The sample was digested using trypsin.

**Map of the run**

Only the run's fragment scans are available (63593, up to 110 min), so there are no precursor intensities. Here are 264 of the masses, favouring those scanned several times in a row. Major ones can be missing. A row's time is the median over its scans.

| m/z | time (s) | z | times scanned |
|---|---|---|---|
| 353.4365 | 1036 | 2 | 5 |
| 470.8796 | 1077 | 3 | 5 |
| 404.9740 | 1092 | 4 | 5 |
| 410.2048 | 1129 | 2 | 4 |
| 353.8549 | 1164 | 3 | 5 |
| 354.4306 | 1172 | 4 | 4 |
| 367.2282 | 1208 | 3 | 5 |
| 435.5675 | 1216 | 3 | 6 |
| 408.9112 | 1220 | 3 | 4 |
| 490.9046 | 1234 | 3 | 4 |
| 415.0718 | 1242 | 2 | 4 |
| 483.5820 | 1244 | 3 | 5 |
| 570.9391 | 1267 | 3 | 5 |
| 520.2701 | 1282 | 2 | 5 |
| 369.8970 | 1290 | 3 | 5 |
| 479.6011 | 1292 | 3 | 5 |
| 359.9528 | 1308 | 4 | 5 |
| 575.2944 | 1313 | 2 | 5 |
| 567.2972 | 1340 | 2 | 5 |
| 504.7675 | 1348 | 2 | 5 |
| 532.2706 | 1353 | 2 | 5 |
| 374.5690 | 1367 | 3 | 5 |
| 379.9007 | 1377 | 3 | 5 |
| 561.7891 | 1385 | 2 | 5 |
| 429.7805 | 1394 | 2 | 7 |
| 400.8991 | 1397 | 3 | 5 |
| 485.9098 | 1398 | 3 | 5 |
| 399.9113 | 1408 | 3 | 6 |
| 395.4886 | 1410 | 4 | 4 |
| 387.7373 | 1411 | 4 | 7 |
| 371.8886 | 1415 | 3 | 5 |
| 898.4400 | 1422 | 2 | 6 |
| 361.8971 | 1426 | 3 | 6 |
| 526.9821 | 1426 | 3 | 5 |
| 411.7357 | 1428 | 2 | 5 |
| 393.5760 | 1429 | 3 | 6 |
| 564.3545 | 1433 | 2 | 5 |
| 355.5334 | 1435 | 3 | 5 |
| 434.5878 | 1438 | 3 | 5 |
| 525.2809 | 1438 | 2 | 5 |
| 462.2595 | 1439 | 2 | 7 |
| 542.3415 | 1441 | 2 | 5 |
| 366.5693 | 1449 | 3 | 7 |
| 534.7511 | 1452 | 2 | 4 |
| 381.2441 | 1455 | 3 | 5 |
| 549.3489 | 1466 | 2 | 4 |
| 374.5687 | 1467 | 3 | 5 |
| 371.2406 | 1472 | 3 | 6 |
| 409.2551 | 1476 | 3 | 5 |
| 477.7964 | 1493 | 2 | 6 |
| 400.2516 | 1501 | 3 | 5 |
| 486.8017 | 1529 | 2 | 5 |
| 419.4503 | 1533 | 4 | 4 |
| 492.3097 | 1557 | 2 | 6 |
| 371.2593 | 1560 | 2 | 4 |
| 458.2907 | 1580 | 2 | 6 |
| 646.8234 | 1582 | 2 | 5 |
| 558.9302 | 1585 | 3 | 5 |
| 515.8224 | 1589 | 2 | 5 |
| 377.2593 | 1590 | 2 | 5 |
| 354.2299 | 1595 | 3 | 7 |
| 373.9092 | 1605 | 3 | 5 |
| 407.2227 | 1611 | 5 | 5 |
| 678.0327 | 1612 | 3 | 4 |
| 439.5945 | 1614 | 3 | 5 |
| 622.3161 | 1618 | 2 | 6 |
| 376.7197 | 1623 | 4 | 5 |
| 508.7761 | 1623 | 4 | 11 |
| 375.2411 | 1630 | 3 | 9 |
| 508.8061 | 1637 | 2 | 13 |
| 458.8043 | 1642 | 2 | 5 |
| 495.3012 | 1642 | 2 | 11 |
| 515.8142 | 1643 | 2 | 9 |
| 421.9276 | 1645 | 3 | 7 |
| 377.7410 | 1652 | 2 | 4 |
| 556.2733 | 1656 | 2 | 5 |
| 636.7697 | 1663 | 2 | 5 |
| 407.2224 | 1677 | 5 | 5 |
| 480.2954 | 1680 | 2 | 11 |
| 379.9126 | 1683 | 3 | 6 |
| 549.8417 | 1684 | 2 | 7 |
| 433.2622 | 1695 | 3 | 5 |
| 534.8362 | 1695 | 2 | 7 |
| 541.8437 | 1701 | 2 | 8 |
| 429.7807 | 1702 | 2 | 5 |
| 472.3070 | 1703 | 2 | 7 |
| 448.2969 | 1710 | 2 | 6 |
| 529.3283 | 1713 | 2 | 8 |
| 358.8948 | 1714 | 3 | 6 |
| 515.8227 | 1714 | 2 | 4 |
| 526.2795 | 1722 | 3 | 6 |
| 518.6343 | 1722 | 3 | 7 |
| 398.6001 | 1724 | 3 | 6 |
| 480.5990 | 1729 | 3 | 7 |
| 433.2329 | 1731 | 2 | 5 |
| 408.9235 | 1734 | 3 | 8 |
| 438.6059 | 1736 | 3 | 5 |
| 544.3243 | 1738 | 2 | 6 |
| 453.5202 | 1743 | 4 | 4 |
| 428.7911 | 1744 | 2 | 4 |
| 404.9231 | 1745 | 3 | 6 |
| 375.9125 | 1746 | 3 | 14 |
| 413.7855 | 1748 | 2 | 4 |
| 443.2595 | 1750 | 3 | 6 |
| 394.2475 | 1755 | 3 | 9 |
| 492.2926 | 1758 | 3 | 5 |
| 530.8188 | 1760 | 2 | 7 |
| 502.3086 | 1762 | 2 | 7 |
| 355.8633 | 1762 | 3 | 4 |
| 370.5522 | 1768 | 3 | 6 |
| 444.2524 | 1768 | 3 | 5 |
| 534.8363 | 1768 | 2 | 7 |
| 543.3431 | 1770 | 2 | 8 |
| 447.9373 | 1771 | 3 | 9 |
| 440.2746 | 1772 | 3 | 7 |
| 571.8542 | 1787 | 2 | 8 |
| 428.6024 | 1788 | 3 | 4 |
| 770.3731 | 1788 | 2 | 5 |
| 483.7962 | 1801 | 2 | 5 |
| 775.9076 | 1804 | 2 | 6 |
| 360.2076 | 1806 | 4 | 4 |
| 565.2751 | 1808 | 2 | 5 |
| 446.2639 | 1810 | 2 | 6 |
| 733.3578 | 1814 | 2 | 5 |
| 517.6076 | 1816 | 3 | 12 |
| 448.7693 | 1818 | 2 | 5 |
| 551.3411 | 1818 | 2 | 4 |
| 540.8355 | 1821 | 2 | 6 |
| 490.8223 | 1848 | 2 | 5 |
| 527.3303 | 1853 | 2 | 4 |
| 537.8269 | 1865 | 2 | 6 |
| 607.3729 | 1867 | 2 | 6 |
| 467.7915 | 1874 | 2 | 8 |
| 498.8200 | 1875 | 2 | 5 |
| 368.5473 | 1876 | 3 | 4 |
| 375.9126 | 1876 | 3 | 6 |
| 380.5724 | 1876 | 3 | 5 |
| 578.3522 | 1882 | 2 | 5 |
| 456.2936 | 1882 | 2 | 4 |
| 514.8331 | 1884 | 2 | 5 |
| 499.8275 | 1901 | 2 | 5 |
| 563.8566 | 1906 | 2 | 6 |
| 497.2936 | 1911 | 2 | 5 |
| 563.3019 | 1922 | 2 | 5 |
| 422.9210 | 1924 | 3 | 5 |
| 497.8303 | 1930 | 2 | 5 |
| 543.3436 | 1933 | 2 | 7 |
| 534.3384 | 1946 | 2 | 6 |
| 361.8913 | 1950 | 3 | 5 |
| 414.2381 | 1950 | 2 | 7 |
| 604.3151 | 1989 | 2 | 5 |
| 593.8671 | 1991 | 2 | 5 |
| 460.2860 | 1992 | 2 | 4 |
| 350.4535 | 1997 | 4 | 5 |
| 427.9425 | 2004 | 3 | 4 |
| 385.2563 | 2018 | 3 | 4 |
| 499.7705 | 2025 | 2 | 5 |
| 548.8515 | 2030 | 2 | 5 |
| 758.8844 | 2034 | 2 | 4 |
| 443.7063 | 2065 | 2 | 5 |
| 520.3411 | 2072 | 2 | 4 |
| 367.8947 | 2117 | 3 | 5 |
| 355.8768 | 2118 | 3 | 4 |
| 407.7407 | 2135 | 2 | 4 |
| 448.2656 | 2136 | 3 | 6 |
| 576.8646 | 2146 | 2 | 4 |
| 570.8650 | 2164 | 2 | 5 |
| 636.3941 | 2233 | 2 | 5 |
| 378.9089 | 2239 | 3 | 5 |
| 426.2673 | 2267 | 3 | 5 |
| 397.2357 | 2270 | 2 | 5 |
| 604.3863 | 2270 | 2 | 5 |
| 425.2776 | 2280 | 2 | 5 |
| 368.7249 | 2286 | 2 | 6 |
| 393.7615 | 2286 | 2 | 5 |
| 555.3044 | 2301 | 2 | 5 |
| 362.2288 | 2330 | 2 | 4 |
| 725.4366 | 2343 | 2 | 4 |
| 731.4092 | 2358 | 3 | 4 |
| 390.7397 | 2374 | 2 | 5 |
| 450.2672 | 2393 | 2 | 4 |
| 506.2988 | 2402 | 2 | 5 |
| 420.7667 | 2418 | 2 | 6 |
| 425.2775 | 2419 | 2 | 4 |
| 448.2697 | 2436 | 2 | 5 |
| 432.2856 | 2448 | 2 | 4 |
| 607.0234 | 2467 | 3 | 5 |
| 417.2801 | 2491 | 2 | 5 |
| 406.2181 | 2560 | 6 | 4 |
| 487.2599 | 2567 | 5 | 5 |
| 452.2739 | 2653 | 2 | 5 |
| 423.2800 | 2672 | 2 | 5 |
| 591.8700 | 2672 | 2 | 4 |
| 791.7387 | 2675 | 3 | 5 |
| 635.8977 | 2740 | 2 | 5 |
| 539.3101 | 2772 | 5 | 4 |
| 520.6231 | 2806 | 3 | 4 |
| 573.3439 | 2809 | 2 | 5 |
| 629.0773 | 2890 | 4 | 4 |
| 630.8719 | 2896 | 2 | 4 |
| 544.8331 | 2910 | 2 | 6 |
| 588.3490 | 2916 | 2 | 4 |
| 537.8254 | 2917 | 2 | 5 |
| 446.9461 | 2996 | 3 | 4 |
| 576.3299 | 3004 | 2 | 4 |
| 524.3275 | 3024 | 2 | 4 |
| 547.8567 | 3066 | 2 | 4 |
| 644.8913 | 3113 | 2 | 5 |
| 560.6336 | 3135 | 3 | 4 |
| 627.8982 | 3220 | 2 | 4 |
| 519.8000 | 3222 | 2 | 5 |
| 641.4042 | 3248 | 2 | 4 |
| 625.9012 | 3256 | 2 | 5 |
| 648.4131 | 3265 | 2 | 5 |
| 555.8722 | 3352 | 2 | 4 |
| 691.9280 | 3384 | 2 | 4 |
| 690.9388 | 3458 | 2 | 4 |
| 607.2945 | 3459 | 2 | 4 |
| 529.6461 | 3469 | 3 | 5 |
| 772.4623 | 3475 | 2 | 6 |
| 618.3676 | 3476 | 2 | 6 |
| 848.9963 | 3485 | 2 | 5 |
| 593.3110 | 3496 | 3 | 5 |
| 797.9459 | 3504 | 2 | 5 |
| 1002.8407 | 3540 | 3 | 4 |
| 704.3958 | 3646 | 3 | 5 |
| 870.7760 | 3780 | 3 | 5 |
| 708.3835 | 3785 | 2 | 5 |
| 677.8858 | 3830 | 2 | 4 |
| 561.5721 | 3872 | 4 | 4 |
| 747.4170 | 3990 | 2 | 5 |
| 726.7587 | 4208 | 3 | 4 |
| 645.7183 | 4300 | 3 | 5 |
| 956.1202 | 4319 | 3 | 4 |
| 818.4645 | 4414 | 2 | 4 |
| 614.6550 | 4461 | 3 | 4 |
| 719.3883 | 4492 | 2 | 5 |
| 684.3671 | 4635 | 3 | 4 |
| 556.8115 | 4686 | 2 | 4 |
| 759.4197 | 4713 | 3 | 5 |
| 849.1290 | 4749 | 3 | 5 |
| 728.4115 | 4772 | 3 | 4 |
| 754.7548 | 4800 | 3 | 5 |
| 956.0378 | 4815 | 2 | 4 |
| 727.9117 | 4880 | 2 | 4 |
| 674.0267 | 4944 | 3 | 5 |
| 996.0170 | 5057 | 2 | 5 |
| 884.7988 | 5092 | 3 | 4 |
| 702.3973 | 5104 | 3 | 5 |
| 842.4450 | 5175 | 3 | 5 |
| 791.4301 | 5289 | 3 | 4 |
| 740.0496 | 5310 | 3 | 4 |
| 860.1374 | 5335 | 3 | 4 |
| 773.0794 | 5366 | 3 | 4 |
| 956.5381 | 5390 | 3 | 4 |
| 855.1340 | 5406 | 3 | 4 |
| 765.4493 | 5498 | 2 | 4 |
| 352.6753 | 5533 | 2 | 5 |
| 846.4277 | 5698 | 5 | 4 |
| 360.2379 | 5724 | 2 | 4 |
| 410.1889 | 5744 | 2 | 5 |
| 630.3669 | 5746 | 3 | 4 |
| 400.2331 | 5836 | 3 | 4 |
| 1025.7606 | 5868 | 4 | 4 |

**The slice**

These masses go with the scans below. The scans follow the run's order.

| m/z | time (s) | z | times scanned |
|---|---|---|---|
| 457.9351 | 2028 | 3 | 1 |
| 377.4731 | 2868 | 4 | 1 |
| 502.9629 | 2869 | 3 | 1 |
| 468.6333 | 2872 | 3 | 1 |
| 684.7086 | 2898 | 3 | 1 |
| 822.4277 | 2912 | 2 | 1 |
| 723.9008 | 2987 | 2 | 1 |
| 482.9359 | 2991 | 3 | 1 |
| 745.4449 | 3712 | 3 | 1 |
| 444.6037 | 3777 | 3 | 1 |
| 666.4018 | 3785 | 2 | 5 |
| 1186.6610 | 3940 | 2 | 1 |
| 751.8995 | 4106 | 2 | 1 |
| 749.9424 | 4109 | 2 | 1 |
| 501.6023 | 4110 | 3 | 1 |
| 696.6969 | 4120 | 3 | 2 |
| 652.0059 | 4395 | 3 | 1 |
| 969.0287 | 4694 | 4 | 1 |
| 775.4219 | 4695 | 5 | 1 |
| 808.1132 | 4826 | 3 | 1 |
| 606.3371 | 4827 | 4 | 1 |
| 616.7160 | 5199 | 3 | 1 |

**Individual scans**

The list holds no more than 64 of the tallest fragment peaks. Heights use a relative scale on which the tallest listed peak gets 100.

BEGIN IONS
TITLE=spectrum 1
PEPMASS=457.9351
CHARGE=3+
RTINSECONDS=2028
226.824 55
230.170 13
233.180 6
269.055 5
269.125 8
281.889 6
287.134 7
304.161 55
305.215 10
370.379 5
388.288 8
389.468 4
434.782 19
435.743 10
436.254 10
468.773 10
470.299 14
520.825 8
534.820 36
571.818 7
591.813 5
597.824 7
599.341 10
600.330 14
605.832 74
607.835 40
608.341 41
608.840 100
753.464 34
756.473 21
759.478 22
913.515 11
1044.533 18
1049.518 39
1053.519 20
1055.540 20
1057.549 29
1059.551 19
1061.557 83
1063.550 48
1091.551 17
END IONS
Top candidate: none found

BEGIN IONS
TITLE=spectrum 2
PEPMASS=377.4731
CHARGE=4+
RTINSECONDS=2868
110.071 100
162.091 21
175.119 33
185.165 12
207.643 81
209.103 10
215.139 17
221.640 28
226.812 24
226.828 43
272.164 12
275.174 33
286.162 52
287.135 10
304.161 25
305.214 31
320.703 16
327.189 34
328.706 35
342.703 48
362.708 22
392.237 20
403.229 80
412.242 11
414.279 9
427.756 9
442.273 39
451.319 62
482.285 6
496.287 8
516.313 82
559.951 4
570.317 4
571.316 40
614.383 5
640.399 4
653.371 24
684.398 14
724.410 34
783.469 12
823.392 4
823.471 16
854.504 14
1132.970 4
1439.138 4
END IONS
Top candidate: [+304.2071]-HEIVAHLVER [99%]
Labelled peaks: y(1) = 175.119, y(2) = 304.161, y(3) = 403.229, y(4) = 516.313, y(5) = 653.371, y(5) 2+ = 327.189, y(6) = 724.410, y(6) 2+ = 362.708, y(7) = 823.471, y(7) 2+ = 412.242, b(1) = 442.273, b(1) 2+ = 221.640, b(2) = 571.316, b(2) 2+ = 286.162, b(3) = 684.398, b(3) 2+ = 342.703, b(4) = 783.469, b(4) 2+ = 392.237, b(5) = 854.504, b(5) 2+ = 427.756, b(6) 2+ = 496.287, y(2)-NH3 = 287.135, a(1) = 414.279, int(AH) = 209.103, H immonium = 110.071, intact tag = 305.214

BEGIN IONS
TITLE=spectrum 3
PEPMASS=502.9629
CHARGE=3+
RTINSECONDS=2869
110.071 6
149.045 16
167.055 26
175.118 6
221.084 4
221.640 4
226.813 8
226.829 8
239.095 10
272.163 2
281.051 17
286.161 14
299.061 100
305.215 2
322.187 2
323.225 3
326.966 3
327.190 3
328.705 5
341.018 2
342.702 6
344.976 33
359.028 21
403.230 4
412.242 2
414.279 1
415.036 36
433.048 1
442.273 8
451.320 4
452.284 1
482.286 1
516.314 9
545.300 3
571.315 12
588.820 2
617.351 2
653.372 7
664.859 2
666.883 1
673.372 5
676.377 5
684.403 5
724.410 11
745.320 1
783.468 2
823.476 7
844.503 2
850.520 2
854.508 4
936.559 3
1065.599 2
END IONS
Same neutral mass as scan 2, at another charge and at about the same time. Shared peaks include that scan's y(1), y(3), y(4), y(5), y(5) 2+, y(6), y(7) and y(7) 2+.
Top candidate: [+304.2071]-HEIVAHLVER [99%]
Labelled peaks: y(1) = 175.118, y(3) = 403.230, y(4) = 516.314, y(5) = 653.372, y(5) 2+ = 327.190, y(6) = 724.410, y(7) = 823.476, y(7) 2+ = 412.242, y(8) = 936.559, y(9) = 1065.599, b(1) = 442.273, b(1) 2+ = 221.640, b(2) = 571.315, b(2) 2+ = 286.161, b(3) = 684.403, b(3) 2+ = 342.702, b(4) = 783.468, b(5) = 854.508, b(9) 2+ = 666.883, a(1) = 414.279, int(AHL) = 322.187, H immonium = 110.071, intact tag = 305.215

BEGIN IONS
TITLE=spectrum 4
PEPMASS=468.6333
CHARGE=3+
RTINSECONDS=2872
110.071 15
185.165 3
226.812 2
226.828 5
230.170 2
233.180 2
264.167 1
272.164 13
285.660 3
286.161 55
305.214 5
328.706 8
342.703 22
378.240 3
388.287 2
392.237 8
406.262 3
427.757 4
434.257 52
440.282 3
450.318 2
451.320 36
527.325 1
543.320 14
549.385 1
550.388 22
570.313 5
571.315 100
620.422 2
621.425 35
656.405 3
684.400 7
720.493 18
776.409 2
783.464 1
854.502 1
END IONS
Top candidate: [+304.2071]-EHIVAVK[+304.2071] [99%]
Labelled peaks: y(1) = 451.320, y(2) = 550.388, y(3) = 621.425, y(4) = 720.493, b(1) = 434.257, b(2) = 571.315, b(2) 2+ = 286.161, b(3) = 684.400, b(3) 2+ = 342.703, b(4) = 783.464, b(4) 2+ = 392.237, b(5) = 854.502, b(5) 2+ = 427.757, a(1) = 406.262, a(2) = 543.320, a(3) = 656.405, H immonium = 110.071, intact tag = 305.214

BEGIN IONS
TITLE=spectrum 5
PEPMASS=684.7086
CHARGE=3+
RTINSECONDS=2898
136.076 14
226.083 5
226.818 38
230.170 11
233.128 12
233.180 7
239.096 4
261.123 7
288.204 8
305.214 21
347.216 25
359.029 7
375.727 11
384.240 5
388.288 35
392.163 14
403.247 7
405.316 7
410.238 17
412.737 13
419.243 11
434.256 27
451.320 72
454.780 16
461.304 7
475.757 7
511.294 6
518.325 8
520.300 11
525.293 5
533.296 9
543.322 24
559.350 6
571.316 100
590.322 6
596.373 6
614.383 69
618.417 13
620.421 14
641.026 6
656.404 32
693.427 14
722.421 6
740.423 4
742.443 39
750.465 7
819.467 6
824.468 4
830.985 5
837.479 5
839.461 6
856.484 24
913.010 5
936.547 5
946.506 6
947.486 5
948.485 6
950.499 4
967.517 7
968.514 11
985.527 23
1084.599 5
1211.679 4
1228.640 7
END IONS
Top candidate: MPYK[+304.2071]GSVENGAYK[+304.2071] [99%]
Labelled peaks: y(1) = 451.320, y(2) = 614.383, y(4) = 742.443, y(5) = 856.484, y(6) = 985.527, y(7) = 1084.599, y(9) = 1228.640, y(10) 2+ = 830.985, y(12) 3+ = 641.026, b(3) = 392.163, b(4) = 824.468, b(4) 2+ = 412.737, b(6) = 968.514, y(2)-H2O = 596.373, y(5)-NH3 = 839.461, y(6)-H2O = 967.517, b(6)-H2O = 950.499, b(6)-H2O 2+ = 475.757, b(7)-H2O 2+ = 525.293, int(PYK[+304.2071]) = 693.427, int(YK[+304.2071]GS) = 740.423, int(PYK[+304.2071]GS) = 837.479, int(PYK[+304.2071]GSV) = 936.547, Y immonium = 136.076, intact tag = 305.214

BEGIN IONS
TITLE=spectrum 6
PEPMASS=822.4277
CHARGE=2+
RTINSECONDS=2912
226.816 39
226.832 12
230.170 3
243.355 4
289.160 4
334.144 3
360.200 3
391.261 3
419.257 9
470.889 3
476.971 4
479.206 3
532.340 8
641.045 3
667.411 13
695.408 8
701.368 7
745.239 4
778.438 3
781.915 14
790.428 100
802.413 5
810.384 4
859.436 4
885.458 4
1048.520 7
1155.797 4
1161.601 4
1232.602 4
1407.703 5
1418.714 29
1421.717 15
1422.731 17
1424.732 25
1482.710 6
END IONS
Top candidate: [+304.2071]-NLYM[+15.9949]TNINANR [99%]
Labelled peaks: y(2) = 289.160, y(3) = 360.200, y(6) = 701.368, y(7) = 802.413, b(1) = 419.257, b(2) = 532.340, b(3) = 695.408, y(8)-CH4SO = 885.458, y(9)-CH4SO = 1048.520, y(10)-CH4SO = 1161.601, b(4)-CH4SO = 778.438, a(1) = 391.261, a(3) = 667.411, prec-CH4SO 2+ = 790.428

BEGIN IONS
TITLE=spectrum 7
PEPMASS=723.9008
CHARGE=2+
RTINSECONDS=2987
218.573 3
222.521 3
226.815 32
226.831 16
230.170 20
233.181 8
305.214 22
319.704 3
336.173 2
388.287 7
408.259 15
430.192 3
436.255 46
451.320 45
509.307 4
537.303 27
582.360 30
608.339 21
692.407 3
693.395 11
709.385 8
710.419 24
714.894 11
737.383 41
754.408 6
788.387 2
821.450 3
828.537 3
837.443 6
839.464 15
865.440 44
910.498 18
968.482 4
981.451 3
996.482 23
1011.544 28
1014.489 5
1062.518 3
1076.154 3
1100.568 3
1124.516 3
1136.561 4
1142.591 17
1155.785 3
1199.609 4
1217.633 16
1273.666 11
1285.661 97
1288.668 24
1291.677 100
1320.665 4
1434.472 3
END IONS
Top candidate: [+304.2071]-MTAEQMK[+304.2071] [99%]
Labelled peaks: y(1) = 451.320, y(2) = 582.360, y(3) = 710.419, y(4) = 839.464, y(5) = 910.498, y(6) = 1011.544, b(1) = 436.255, b(2) = 537.303, b(3) = 608.339, b(4) = 737.383, b(5) = 865.440, b(6) = 996.482, y(3)-H2O = 692.407, y(3)-NH3 = 693.395, y(4)-H2O = 821.450, a(1) = 408.259, a(2) = 509.307, a(4) = 709.385, a(5) = 837.443, a(6) = 968.482, prec-H2O 2+ = 714.894, int(TAEQ) = 430.192, intact tag = 305.214

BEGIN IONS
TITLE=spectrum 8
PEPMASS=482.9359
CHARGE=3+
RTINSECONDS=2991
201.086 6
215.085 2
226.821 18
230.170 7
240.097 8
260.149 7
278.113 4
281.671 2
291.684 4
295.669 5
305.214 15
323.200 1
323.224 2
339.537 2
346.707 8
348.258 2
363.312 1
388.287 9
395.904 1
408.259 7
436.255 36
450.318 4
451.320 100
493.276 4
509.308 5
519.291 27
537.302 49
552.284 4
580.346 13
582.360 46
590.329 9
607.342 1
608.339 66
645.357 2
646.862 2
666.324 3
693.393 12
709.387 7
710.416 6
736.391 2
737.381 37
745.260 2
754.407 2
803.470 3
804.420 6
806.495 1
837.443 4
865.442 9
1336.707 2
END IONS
Same neutral mass as scan 7, in a different charge state and at about the same time. Shared peaks include scan 7's b(1), b(2), b(3), b(4), b(5), y(1), y(2) and y(3).
Top candidate: [+304.2071]-MTAEQMK[+304.2071] [99%]
Labelled peaks: y(1) = 451.320, y(2) = 582.360, y(2) 2+ = 291.684, y(3) = 710.416, b(1) = 436.255, b(2) = 537.302, b(3) = 608.339, b(4) = 737.381, b(5) = 865.442, y(3)-NH3 = 693.393, b(2)-H2O = 519.291, b(3)-H2O = 590.329, a(1) = 408.259, a(2) = 509.308, a(3) = 580.346, a(4) = 709.387, a(5) = 837.443, int(AE) = 201.086, intact tag = 305.214

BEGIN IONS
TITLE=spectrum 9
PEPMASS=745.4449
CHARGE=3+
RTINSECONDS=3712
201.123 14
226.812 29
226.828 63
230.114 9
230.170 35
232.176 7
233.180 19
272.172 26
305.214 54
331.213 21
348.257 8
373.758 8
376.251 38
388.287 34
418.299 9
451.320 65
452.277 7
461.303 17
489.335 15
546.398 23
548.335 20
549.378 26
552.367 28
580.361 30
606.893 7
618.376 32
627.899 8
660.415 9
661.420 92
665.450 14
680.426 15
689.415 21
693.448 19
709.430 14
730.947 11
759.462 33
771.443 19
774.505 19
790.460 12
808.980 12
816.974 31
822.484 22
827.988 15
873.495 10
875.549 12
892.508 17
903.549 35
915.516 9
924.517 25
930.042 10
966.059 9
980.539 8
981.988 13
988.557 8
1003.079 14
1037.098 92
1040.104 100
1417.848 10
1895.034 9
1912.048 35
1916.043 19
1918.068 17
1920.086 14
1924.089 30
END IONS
Top candidate: [+304.2071]-ALEAQYK[+304.2071]EIEK[+304.2071] [99%]
Labelled peaks: y(1) = 451.320, y(2) = 580.361, y(3) = 693.448, y(4) = 822.484, y(5) 2+ = 627.899, y(6) = 1417.848, y(6) 2+ = 709.430, y(8) 2+ = 808.980, y(9) 2+ = 873.495, y(10) 2+ = 930.042, b(1) = 376.251, b(2) = 489.335, b(3) = 618.376, b(4) = 689.415, b(6) = 980.539, b(8) 2+ = 771.443, b(9) 2+ = 827.988, b(10) 2+ = 892.508, a(1) = 348.257, a(4) = 661.420, intact tag = 305.214

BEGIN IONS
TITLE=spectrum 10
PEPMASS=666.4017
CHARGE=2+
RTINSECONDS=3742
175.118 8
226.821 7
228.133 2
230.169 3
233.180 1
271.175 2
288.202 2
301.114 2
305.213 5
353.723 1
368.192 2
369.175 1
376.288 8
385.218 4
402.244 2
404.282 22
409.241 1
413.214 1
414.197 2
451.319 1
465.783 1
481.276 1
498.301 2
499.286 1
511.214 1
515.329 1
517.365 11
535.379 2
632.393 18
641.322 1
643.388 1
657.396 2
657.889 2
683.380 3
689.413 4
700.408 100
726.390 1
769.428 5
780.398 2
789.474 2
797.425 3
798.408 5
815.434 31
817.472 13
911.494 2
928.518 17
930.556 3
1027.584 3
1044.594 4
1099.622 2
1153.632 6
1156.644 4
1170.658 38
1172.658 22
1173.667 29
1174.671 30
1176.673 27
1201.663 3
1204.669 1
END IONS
Top candidate: [+304.2071]-VIDGQINLR [99%]
Labelled peaks: y(1) = 175.118, y(2) = 288.202, y(3) = 402.244, y(4) = 515.329, y(5) = 643.388, y(6) = 700.408, y(7) = 815.434, y(8) = 928.518, b(1) = 404.282, b(2) = 517.365, b(3) = 632.393, b(4) = 689.413, b(5) = 817.472, b(6) = 930.556, b(7) = 1044.594, y(2)-NH3 = 271.175, y(3)-NH3 = 385.218, y(4)-NH3 = 498.301, y(6)-NH3 = 683.380, y(7)-H2O = 797.425, y(7)-NH3 = 798.408, y(8)-NH3 = 911.494, a(1) = 376.288, a(5) = 789.474, prec-H2O 2+ = 657.396, prec-NH3 2+ = 657.889, int(IN) = 228.133, int(DGQ) = 301.114, int(GQIN) = 413.214, int(IDGQ) = 414.197, intact tag = 305.213

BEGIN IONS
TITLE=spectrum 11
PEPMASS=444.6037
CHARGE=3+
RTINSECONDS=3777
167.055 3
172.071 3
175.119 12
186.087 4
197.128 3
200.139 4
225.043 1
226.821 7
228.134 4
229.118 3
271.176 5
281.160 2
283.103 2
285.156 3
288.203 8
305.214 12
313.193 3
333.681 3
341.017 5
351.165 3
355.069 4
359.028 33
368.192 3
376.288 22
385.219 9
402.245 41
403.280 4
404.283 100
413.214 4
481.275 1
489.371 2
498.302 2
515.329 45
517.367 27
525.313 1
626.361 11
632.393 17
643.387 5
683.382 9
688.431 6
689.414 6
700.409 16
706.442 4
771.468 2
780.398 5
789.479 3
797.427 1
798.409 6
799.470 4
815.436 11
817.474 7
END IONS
Same neutral mass as scan 10, in a different charge state. Recurring here: that scan's b(5), y(1), y(2), y(3), y(4), y(5), y(6) and y(7).
Top candidate: [+304.2071]-VIDGQINLR [99%]
Labelled peaks: y(1) = 175.119, y(2) = 288.203, y(3) = 402.245, y(4) = 515.329, y(5) = 643.387, y(6) = 700.409, y(7) = 815.436, b(1) = 404.283, b(2) = 517.367, b(3) = 632.393, b(4) = 689.414, b(5) = 817.474, y(2)-NH3 = 271.176, y(3)-NH3 = 385.219, y(4)-NH3 = 498.302, y(5)-NH3 = 626.361, y(6)-NH3 = 683.382, y(7)-H2O = 797.427, y(7)-NH3 = 798.409, a(1) = 376.288, a(2) = 489.371, a(5) = 789.479, int(GQ) = 186.087, int(IN-CO) = 200.139, int(IN) = 228.134, int(ID) = 229.118, int(GQIN) = 413.214, intact tag = 305.214

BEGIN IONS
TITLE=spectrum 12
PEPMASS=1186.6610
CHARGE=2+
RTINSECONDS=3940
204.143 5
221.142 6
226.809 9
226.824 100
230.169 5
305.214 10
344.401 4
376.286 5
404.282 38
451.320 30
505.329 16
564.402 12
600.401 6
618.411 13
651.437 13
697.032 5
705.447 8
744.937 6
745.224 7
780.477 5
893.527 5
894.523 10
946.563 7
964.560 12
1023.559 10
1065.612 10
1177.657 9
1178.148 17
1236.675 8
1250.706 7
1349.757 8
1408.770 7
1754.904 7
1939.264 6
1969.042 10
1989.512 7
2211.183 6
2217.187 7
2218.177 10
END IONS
Top candidate: [+304.2071]-VTLSTSATANVENESLK[+304.2071] [99%]
Labelled peaks: y(1) = 451.320, y(2) = 564.402, y(3) = 651.437, y(4) = 780.477, y(5) = 894.523, y(6) = 1023.559, y(8) = 1236.675, y(10) = 1408.770, y(14) = 1754.904, y(16) = 1969.042, b(1) = 404.282, b(2) = 505.329, b(3) = 618.411, b(4) = 705.447, b(6) = 893.527, b(7) = 964.560, b(8) = 1065.612, b(11) = 1349.757, b(3)-H2O = 600.401, b(7)-H2O = 946.563, a(1) = 376.286, prec-H2O 2+ = 1177.657, prec-NH3 2+ = 1178.148, intact tag = 305.214

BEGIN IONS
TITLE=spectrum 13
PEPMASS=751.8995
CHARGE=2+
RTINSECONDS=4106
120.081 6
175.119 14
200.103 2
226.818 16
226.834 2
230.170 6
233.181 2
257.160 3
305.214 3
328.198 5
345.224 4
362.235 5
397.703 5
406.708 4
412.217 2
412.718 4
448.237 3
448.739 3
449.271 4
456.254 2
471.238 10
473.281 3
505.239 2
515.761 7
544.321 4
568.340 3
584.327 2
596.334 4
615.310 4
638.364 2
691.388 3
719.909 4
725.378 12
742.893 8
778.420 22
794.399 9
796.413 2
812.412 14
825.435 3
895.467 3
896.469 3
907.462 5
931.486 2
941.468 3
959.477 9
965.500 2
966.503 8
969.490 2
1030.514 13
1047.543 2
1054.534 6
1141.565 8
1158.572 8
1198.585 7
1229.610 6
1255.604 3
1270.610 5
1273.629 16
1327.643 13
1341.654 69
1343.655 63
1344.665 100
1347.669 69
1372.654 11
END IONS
Top candidate: [+304.2071]-GSFESFAQAVR [99%]
Labelled peaks: y(1) = 175.119, y(3) = 345.224, y(4) = 473.281, y(5) = 544.321, y(6) = 691.388, y(7) = 778.420, y(8) = 907.462, y(9) = 1054.534, y(10) = 1141.565, b(1) = 362.235, b(2) = 449.271, b(3) = 596.334, b(4) = 725.378, b(5) = 812.412, b(6) = 959.477, b(7) = 1030.514, b(8) = 1158.572, b(9) = 1229.610, y(2)-NH3 = 257.160, y(3)-NH3 = 328.198, y(4)-NH3 = 456.254, b(5)-H2O = 794.399, b(6)-H2O = 941.468, a(3) = 568.340, a(6) = 931.486, prec-H2O 2+ = 742.893, F immonium = 120.081, intact tag = 305.214

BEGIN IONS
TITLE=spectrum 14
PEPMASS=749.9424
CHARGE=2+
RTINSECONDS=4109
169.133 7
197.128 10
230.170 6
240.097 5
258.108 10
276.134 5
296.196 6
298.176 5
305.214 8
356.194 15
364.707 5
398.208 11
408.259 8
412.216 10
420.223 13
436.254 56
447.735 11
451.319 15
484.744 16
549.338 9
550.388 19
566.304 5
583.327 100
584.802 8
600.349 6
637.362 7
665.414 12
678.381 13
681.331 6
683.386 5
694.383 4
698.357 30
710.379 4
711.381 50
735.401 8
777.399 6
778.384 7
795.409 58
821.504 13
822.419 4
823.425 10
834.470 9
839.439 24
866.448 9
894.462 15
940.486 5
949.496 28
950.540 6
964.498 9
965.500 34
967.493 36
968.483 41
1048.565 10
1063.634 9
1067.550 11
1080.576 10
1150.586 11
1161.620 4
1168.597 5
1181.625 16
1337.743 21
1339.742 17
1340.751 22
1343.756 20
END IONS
Top candidate: [+304.2071]-MLEGVDVK[+304.2071] [99%]
Labelled peaks: y(1) = 451.319, y(2) = 550.388, y(3) = 665.414, y(5) = 821.504, y(6) = 950.540, y(7) = 1063.634, b(1) = 436.254, b(2) = 549.338, b(3) = 678.381, b(4) = 735.401, b(5) = 834.470, b(6) = 949.496, b(7) = 1048.565, a(1) = 408.259, intact tag = 305.214

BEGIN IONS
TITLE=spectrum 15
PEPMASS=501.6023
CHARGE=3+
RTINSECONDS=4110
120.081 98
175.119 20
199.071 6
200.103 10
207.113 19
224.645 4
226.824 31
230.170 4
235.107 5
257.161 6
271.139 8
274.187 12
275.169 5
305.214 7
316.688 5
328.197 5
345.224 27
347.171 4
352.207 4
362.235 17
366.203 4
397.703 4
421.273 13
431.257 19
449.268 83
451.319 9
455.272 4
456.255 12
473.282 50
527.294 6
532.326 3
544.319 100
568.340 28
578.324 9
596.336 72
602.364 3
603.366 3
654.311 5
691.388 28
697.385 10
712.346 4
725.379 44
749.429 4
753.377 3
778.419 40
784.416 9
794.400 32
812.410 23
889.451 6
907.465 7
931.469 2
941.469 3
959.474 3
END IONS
The same neutral mass as scan 13, in a different charge state and at about the same time. Recurring here: that scan's b(6), y(1), y(3), y(4), y(5), y(6), y(7) and y(8).
Top candidate: [+304.2071]-GSFESFAQAVR [99%]
Labelled peaks: y(1) = 175.119, y(2) = 274.187, y(3) = 345.224, y(4) = 473.282, y(5) = 544.319, y(6) = 691.388, y(7) = 778.419, y(8) = 907.465, b(1) = 362.235, b(2) = 449.268, b(3) = 596.336, b(4) = 725.379, b(5) = 812.410, b(6) = 959.474, y(2)-NH3 = 257.161, y(3)-NH3 = 328.197, y(4)-H2O = 455.272, y(4)-NH3 = 456.255, y(5)-NH3 = 527.294, y(8)-H2O = 889.451, b(2)-H2O = 431.257, b(3)-H2O = 578.324, b(5)-H2O = 794.400, b(6)-H2O = 941.469, a(2) = 421.273, a(3) = 568.340, a(4) = 697.385, a(5) = 784.416, int(AQ) = 200.103, int(SF-CO) = 207.113, int(SF) = 235.107, int(AQA) = 271.139, int(FAQ) = 347.171, F immonium = 120.081, intact tag = 305.214

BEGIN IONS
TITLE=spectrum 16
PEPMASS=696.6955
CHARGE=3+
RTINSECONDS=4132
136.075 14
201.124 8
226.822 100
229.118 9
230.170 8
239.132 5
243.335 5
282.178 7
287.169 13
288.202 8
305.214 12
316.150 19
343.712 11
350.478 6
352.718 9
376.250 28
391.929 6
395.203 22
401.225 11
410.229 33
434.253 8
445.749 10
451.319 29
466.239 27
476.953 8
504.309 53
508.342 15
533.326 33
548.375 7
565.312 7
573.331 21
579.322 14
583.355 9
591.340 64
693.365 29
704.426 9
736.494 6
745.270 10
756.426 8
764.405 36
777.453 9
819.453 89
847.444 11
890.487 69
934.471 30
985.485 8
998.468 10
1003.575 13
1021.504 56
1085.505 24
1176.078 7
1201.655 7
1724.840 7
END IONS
Top candidate: [+304.2071]-AQSLDALSSM[+15.9949]ANIAGYR [99%]
Labelled peaks: y(3) = 395.203, y(4) = 466.239, y(5) = 579.322, y(6) = 693.365, y(7) = 764.405, y(9) = 998.468, y(10) = 1085.505, b(1) = 376.250, b(2) = 504.309, b(3) = 591.340, b(4) = 704.426, b(5) = 819.453, b(6) = 890.487, b(7) = 1003.575, y(8)-CH4SO = 847.444, y(9)-CH4SO = 934.471, y(10)-CH4SO = 1021.504, b(3)-H2O = 573.331, int(SL) = 201.124, int(LD) = 229.118, int(SLD) = 316.150, Y immonium = 136.075, intact tag = 305.214

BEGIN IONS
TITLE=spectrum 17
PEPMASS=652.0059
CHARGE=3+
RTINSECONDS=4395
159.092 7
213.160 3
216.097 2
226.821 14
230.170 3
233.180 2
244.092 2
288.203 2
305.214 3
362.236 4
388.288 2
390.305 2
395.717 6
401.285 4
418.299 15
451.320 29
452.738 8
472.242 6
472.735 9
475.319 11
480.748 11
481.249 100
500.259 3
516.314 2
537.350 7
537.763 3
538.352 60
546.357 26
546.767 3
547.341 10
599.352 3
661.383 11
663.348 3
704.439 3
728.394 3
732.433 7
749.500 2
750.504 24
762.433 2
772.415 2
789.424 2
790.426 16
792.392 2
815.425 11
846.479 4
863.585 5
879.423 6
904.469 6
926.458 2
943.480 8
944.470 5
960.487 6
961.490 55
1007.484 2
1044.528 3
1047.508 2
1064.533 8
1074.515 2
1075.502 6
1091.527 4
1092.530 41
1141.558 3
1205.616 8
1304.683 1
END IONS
Top candidate: [+304.2071]-GIAWNTQSEM[+15.9949]DLLR [90%]
Labelled peaks: y(2) = 288.203, y(3) = 401.285, y(4) = 516.314, y(5) = 663.348, y(6) = 792.392, y(7) = 879.423, y(8) = 1007.484, b(1) = 362.236, b(2) = 475.319, b(3) = 546.357, b(4) = 732.433, b(5) = 846.479, y(5)-CH4SO = 599.352, y(6)-CH4SO = 728.394, y(7)-CH4SO = 815.425, y(8)-CH4SO = 943.480, y(9)-CH4SO = 1044.528, a(4) = 704.439, W immonium = 159.092, intact tag = 305.214
Probably mixed in: [+304.2071]-IENENGMIVLSK[+304.2071] (3+, m/z 652.38): y(1) = 451.320, y(2) = 538.352, b(2) = 547.341, b(3) = 661.383, y(4) = 750.504, b(4) = 790.426, y(5) = 863.585, b(5) = 904.469, b(6) = 961.490, b(7) = 1092.530, b(8) = 1205.616, b(9) = 1304.683

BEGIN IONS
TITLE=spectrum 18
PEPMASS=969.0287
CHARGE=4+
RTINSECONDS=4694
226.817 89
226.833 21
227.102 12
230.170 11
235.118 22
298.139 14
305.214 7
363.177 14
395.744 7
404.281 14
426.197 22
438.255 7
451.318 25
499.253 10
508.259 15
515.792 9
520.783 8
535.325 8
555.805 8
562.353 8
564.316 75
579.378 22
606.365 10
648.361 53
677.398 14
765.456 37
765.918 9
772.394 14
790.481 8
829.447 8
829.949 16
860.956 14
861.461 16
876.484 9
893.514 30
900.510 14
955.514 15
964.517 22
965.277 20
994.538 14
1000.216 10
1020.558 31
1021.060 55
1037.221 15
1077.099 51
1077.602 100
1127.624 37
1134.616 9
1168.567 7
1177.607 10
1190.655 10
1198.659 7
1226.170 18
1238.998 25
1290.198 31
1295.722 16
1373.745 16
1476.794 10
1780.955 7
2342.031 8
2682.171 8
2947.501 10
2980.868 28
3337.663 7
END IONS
Top candidate: [+304.2071]-VMAAIEEEPVRQPATLIPEAQPAPHQWQK[+304.2071] [99%]
Labelled peaks: y(1) = 451.318, y(2) = 579.378, y(3) = 765.456, y(4) = 893.514, y(5) 2+ = 515.792, y(6) = 1127.624, y(6) 2+ = 564.316, y(7) = 1198.659, y(8) = 1295.722, y(8) 2+ = 648.361, y(12) 2+ = 860.956, b(1) = 404.281, b(2) = 535.325, b(3) = 606.365, b(4) = 677.398, b(5) = 790.481, b(8) = 1177.607, b(12) 2+ = 829.447, b(16) 2+ = 1020.558, b(17) 2+ = 1077.099, y(2)-NH3 = 562.353, y(4)-NH3 = 876.484, y(6)-NH3 2+ = 555.805, prec-H2O 4+ = 964.517, int(EP) = 227.102, int(PH) = 235.118, int(PEA) = 298.139, int(PHQ) = 363.177, int(PEAQ) = 426.197, intact tag = 305.214, b(12) 2+ isotope = 829.949, y(12) 2+ isotope = 861.461, b(16) 2+ isotope = 1021.060, b(17) 2+ isotope = 1077.602

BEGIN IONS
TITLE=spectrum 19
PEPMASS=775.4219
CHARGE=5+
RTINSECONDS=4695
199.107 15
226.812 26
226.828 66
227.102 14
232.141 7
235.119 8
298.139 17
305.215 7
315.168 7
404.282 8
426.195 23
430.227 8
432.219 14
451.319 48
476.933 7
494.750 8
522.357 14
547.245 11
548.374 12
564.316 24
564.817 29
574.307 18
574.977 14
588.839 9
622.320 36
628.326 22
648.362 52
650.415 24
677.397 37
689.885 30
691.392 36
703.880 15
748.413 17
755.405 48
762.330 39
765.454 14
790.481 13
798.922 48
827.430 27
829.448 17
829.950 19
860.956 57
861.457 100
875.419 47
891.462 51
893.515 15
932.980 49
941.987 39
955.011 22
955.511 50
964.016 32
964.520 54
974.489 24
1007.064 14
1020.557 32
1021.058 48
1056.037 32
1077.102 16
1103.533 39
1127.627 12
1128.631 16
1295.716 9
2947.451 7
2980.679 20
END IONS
The same neutral mass as scan 18, in a different charge state and at about the same time. The peaks in common include scan 18's y(1), y(3), y(4), y(6), y(6) 2+, y(8), y(8) 2+ and y(12) 2+.
Top candidate: [+304.2071]-VMAAIEEEPVRQPATLIPEAQPAPHQWQK[+304.2071] [90%]
Labelled peaks: y(1) = 451.319, y(3) = 765.454, y(4) = 893.515, y(6) = 1127.627, y(6) 2+ = 564.316, y(8) = 1295.716, y(8) 2+ = 648.362, y(12) 2+ = 860.956, y(12) 3+ = 574.307, b(1) = 404.282, b(4) = 677.397, b(5) = 790.481, b(12) 2+ = 829.448, b(15) 2+ = 964.016, b(16) 2+ = 1020.557, b(17) 2+ = 1077.102, y(9)-NH3 2+ = 703.880, b(15)-H2O 2+ = 955.011, b(15)-NH3 2+ = 955.511, int(PEA) = 298.139, int(PEAQ) = 426.195, intact tag = 305.215, y(6) 2+ isotope = 564.817, b(12) 2+ isotope = 829.950, y(12) 2+ isotope = 861.457, b(15) 2+ isotope = 964.520, b(16) 2+ isotope = 1021.058, y(6) isotope = 1128.631

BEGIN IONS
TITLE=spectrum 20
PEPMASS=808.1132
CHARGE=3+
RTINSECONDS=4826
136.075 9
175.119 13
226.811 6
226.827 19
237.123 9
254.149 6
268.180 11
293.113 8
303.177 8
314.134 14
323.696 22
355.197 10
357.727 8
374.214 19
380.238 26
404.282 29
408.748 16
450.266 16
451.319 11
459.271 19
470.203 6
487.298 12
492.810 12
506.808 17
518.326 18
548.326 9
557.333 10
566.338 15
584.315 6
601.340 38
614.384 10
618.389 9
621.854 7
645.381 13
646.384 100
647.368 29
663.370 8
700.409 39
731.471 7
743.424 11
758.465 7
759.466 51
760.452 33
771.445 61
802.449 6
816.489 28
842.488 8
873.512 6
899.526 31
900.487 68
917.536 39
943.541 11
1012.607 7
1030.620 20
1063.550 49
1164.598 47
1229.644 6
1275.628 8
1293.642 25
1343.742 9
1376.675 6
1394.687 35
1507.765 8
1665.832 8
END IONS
Top candidate: [+304.2071]-VQDIPWGELHTVEYK[+304.2071] [90%]
Labelled peaks: y(1) = 451.319, y(2) = 614.384, y(3) = 743.424, y(4) = 842.488, y(5) = 943.541, b(1) = 404.282, b(3) = 647.368, b(4) = 760.452, b(8) = 1229.644, Y immonium = 136.075
Probably mixed in: [+304.2071]-VNQIGTLTETYEAVNLAQR (3+, m/z 808.77): y(1) = 175.119, y(2) = 303.177, y(3) = 374.214, y(4) = 487.298, b(2) = 518.326, y(5) = 601.340, b(3) = 646.384, y(6) = 700.409, b(4) = 759.466, y(7) = 771.445, b(5) = 816.489, y(8) = 900.487, b(6) = 917.536, b(7) = 1030.620, y(9) = 1063.550, y(10) = 1164.598, y(11) = 1293.642, y(12) = 1394.687, y(13) = 1507.765, y(15) = 1665.832

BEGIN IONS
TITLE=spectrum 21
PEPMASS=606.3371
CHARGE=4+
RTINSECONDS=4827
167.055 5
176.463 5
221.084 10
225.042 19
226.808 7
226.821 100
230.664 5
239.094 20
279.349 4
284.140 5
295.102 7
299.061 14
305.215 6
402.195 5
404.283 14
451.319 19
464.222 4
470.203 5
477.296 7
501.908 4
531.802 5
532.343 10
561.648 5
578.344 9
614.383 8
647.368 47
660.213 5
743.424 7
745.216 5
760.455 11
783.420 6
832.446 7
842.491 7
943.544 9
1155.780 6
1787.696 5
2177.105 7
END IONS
The same neutral mass as scan 20, in a different charge state and at about the same time. The peaks in common include scan 20's b(1), b(3), b(4), y(1), y(2), y(3), y(4) and y(5).
Top candidate: [+304.2071]-VQDIPWGELHTVEYK[+304.2071] [99%]
Labelled peaks: y(1) = 451.319, y(2) = 614.383, y(3) = 743.424, y(4) = 842.491, y(5) = 943.544, y(10) 2+ = 783.420, b(1) = 404.283, b(2) = 532.343, b(3) = 647.368, b(4) = 760.455, y(6)-H2O 2+ = 531.802, int(PWGE) = 470.203, intact tag = 305.215

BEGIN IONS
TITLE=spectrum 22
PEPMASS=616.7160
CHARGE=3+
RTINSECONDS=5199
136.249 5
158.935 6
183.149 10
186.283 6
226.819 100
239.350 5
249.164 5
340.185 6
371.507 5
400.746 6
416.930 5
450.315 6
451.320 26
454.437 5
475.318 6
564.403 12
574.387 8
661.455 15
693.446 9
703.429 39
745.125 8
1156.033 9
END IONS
Top candidate: [+304.2071]-GLVEPLELELK[+304.2071] [99%]
Labelled peaks: y(1) = 451.320, y(2) = 564.403, y(3) = 693.446, b(2) = 475.318, b(3) = 574.387, b(4) = 703.429, int(EPL) = 340.185

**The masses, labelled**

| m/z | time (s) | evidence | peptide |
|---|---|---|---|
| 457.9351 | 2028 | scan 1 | no label |
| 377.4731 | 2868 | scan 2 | [+304.2071]-HEIVAHLVER |
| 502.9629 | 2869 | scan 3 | [+304.2071]-HEIVAHLVER |
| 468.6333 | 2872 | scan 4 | [+304.2071]-EHIVAVK[+304.2071] |
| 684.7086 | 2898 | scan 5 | MPYK[+304.2071]GSVENGAYK[+304.2071] |
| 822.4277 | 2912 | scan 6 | [+304.2071]-NLYM[+15.9949]TNINANR |
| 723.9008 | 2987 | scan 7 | [+304.2071]-MTAEQMK[+304.2071] |
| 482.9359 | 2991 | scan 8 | [+304.2071]-MTAEQMK[+304.2071] |
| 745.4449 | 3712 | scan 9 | [+304.2071]-ALEAQYK[+304.2071]EIEK[+304.2071] |
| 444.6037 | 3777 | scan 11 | [+304.2071]-VIDGQINLR |
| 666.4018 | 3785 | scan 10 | [+304.2071]-VIDGQINLR |
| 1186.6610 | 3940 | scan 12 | [+304.2071]-VTLSTSATANVENESLK[+304.2071] |
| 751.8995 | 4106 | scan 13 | [+304.2071]-GSFESFAQAVR |
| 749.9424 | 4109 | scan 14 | [+304.2071]-MLEGVDVK[+304.2071] |
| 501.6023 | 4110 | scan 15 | [+304.2071]-GSFESFAQAVR |
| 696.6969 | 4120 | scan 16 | [+304.2071]-AQSLDALSSM[+15.9949]ANIAGYR |
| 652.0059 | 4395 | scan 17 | [+304.2071]-GIAWNTQSEM[+15.9949]DLLR |
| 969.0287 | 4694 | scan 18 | [+304.2071]-VMAAIEEEPVRQPATLIPEAQPAPHQWQK[+304.2071] |
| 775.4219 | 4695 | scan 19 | [+304.2071]-VMAAIEEEPVRQPATLIPEAQPAPHQWQK[+304.2071] |
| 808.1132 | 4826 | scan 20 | [+304.2071]-VQDIPWGELHTVEYK[+304.2071] |
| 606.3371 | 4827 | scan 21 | [+304.2071]-VQDIPWGELHTVEYK[+304.2071] |
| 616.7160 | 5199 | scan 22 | [+304.2071]-GLVEPLELELK[+304.2071] |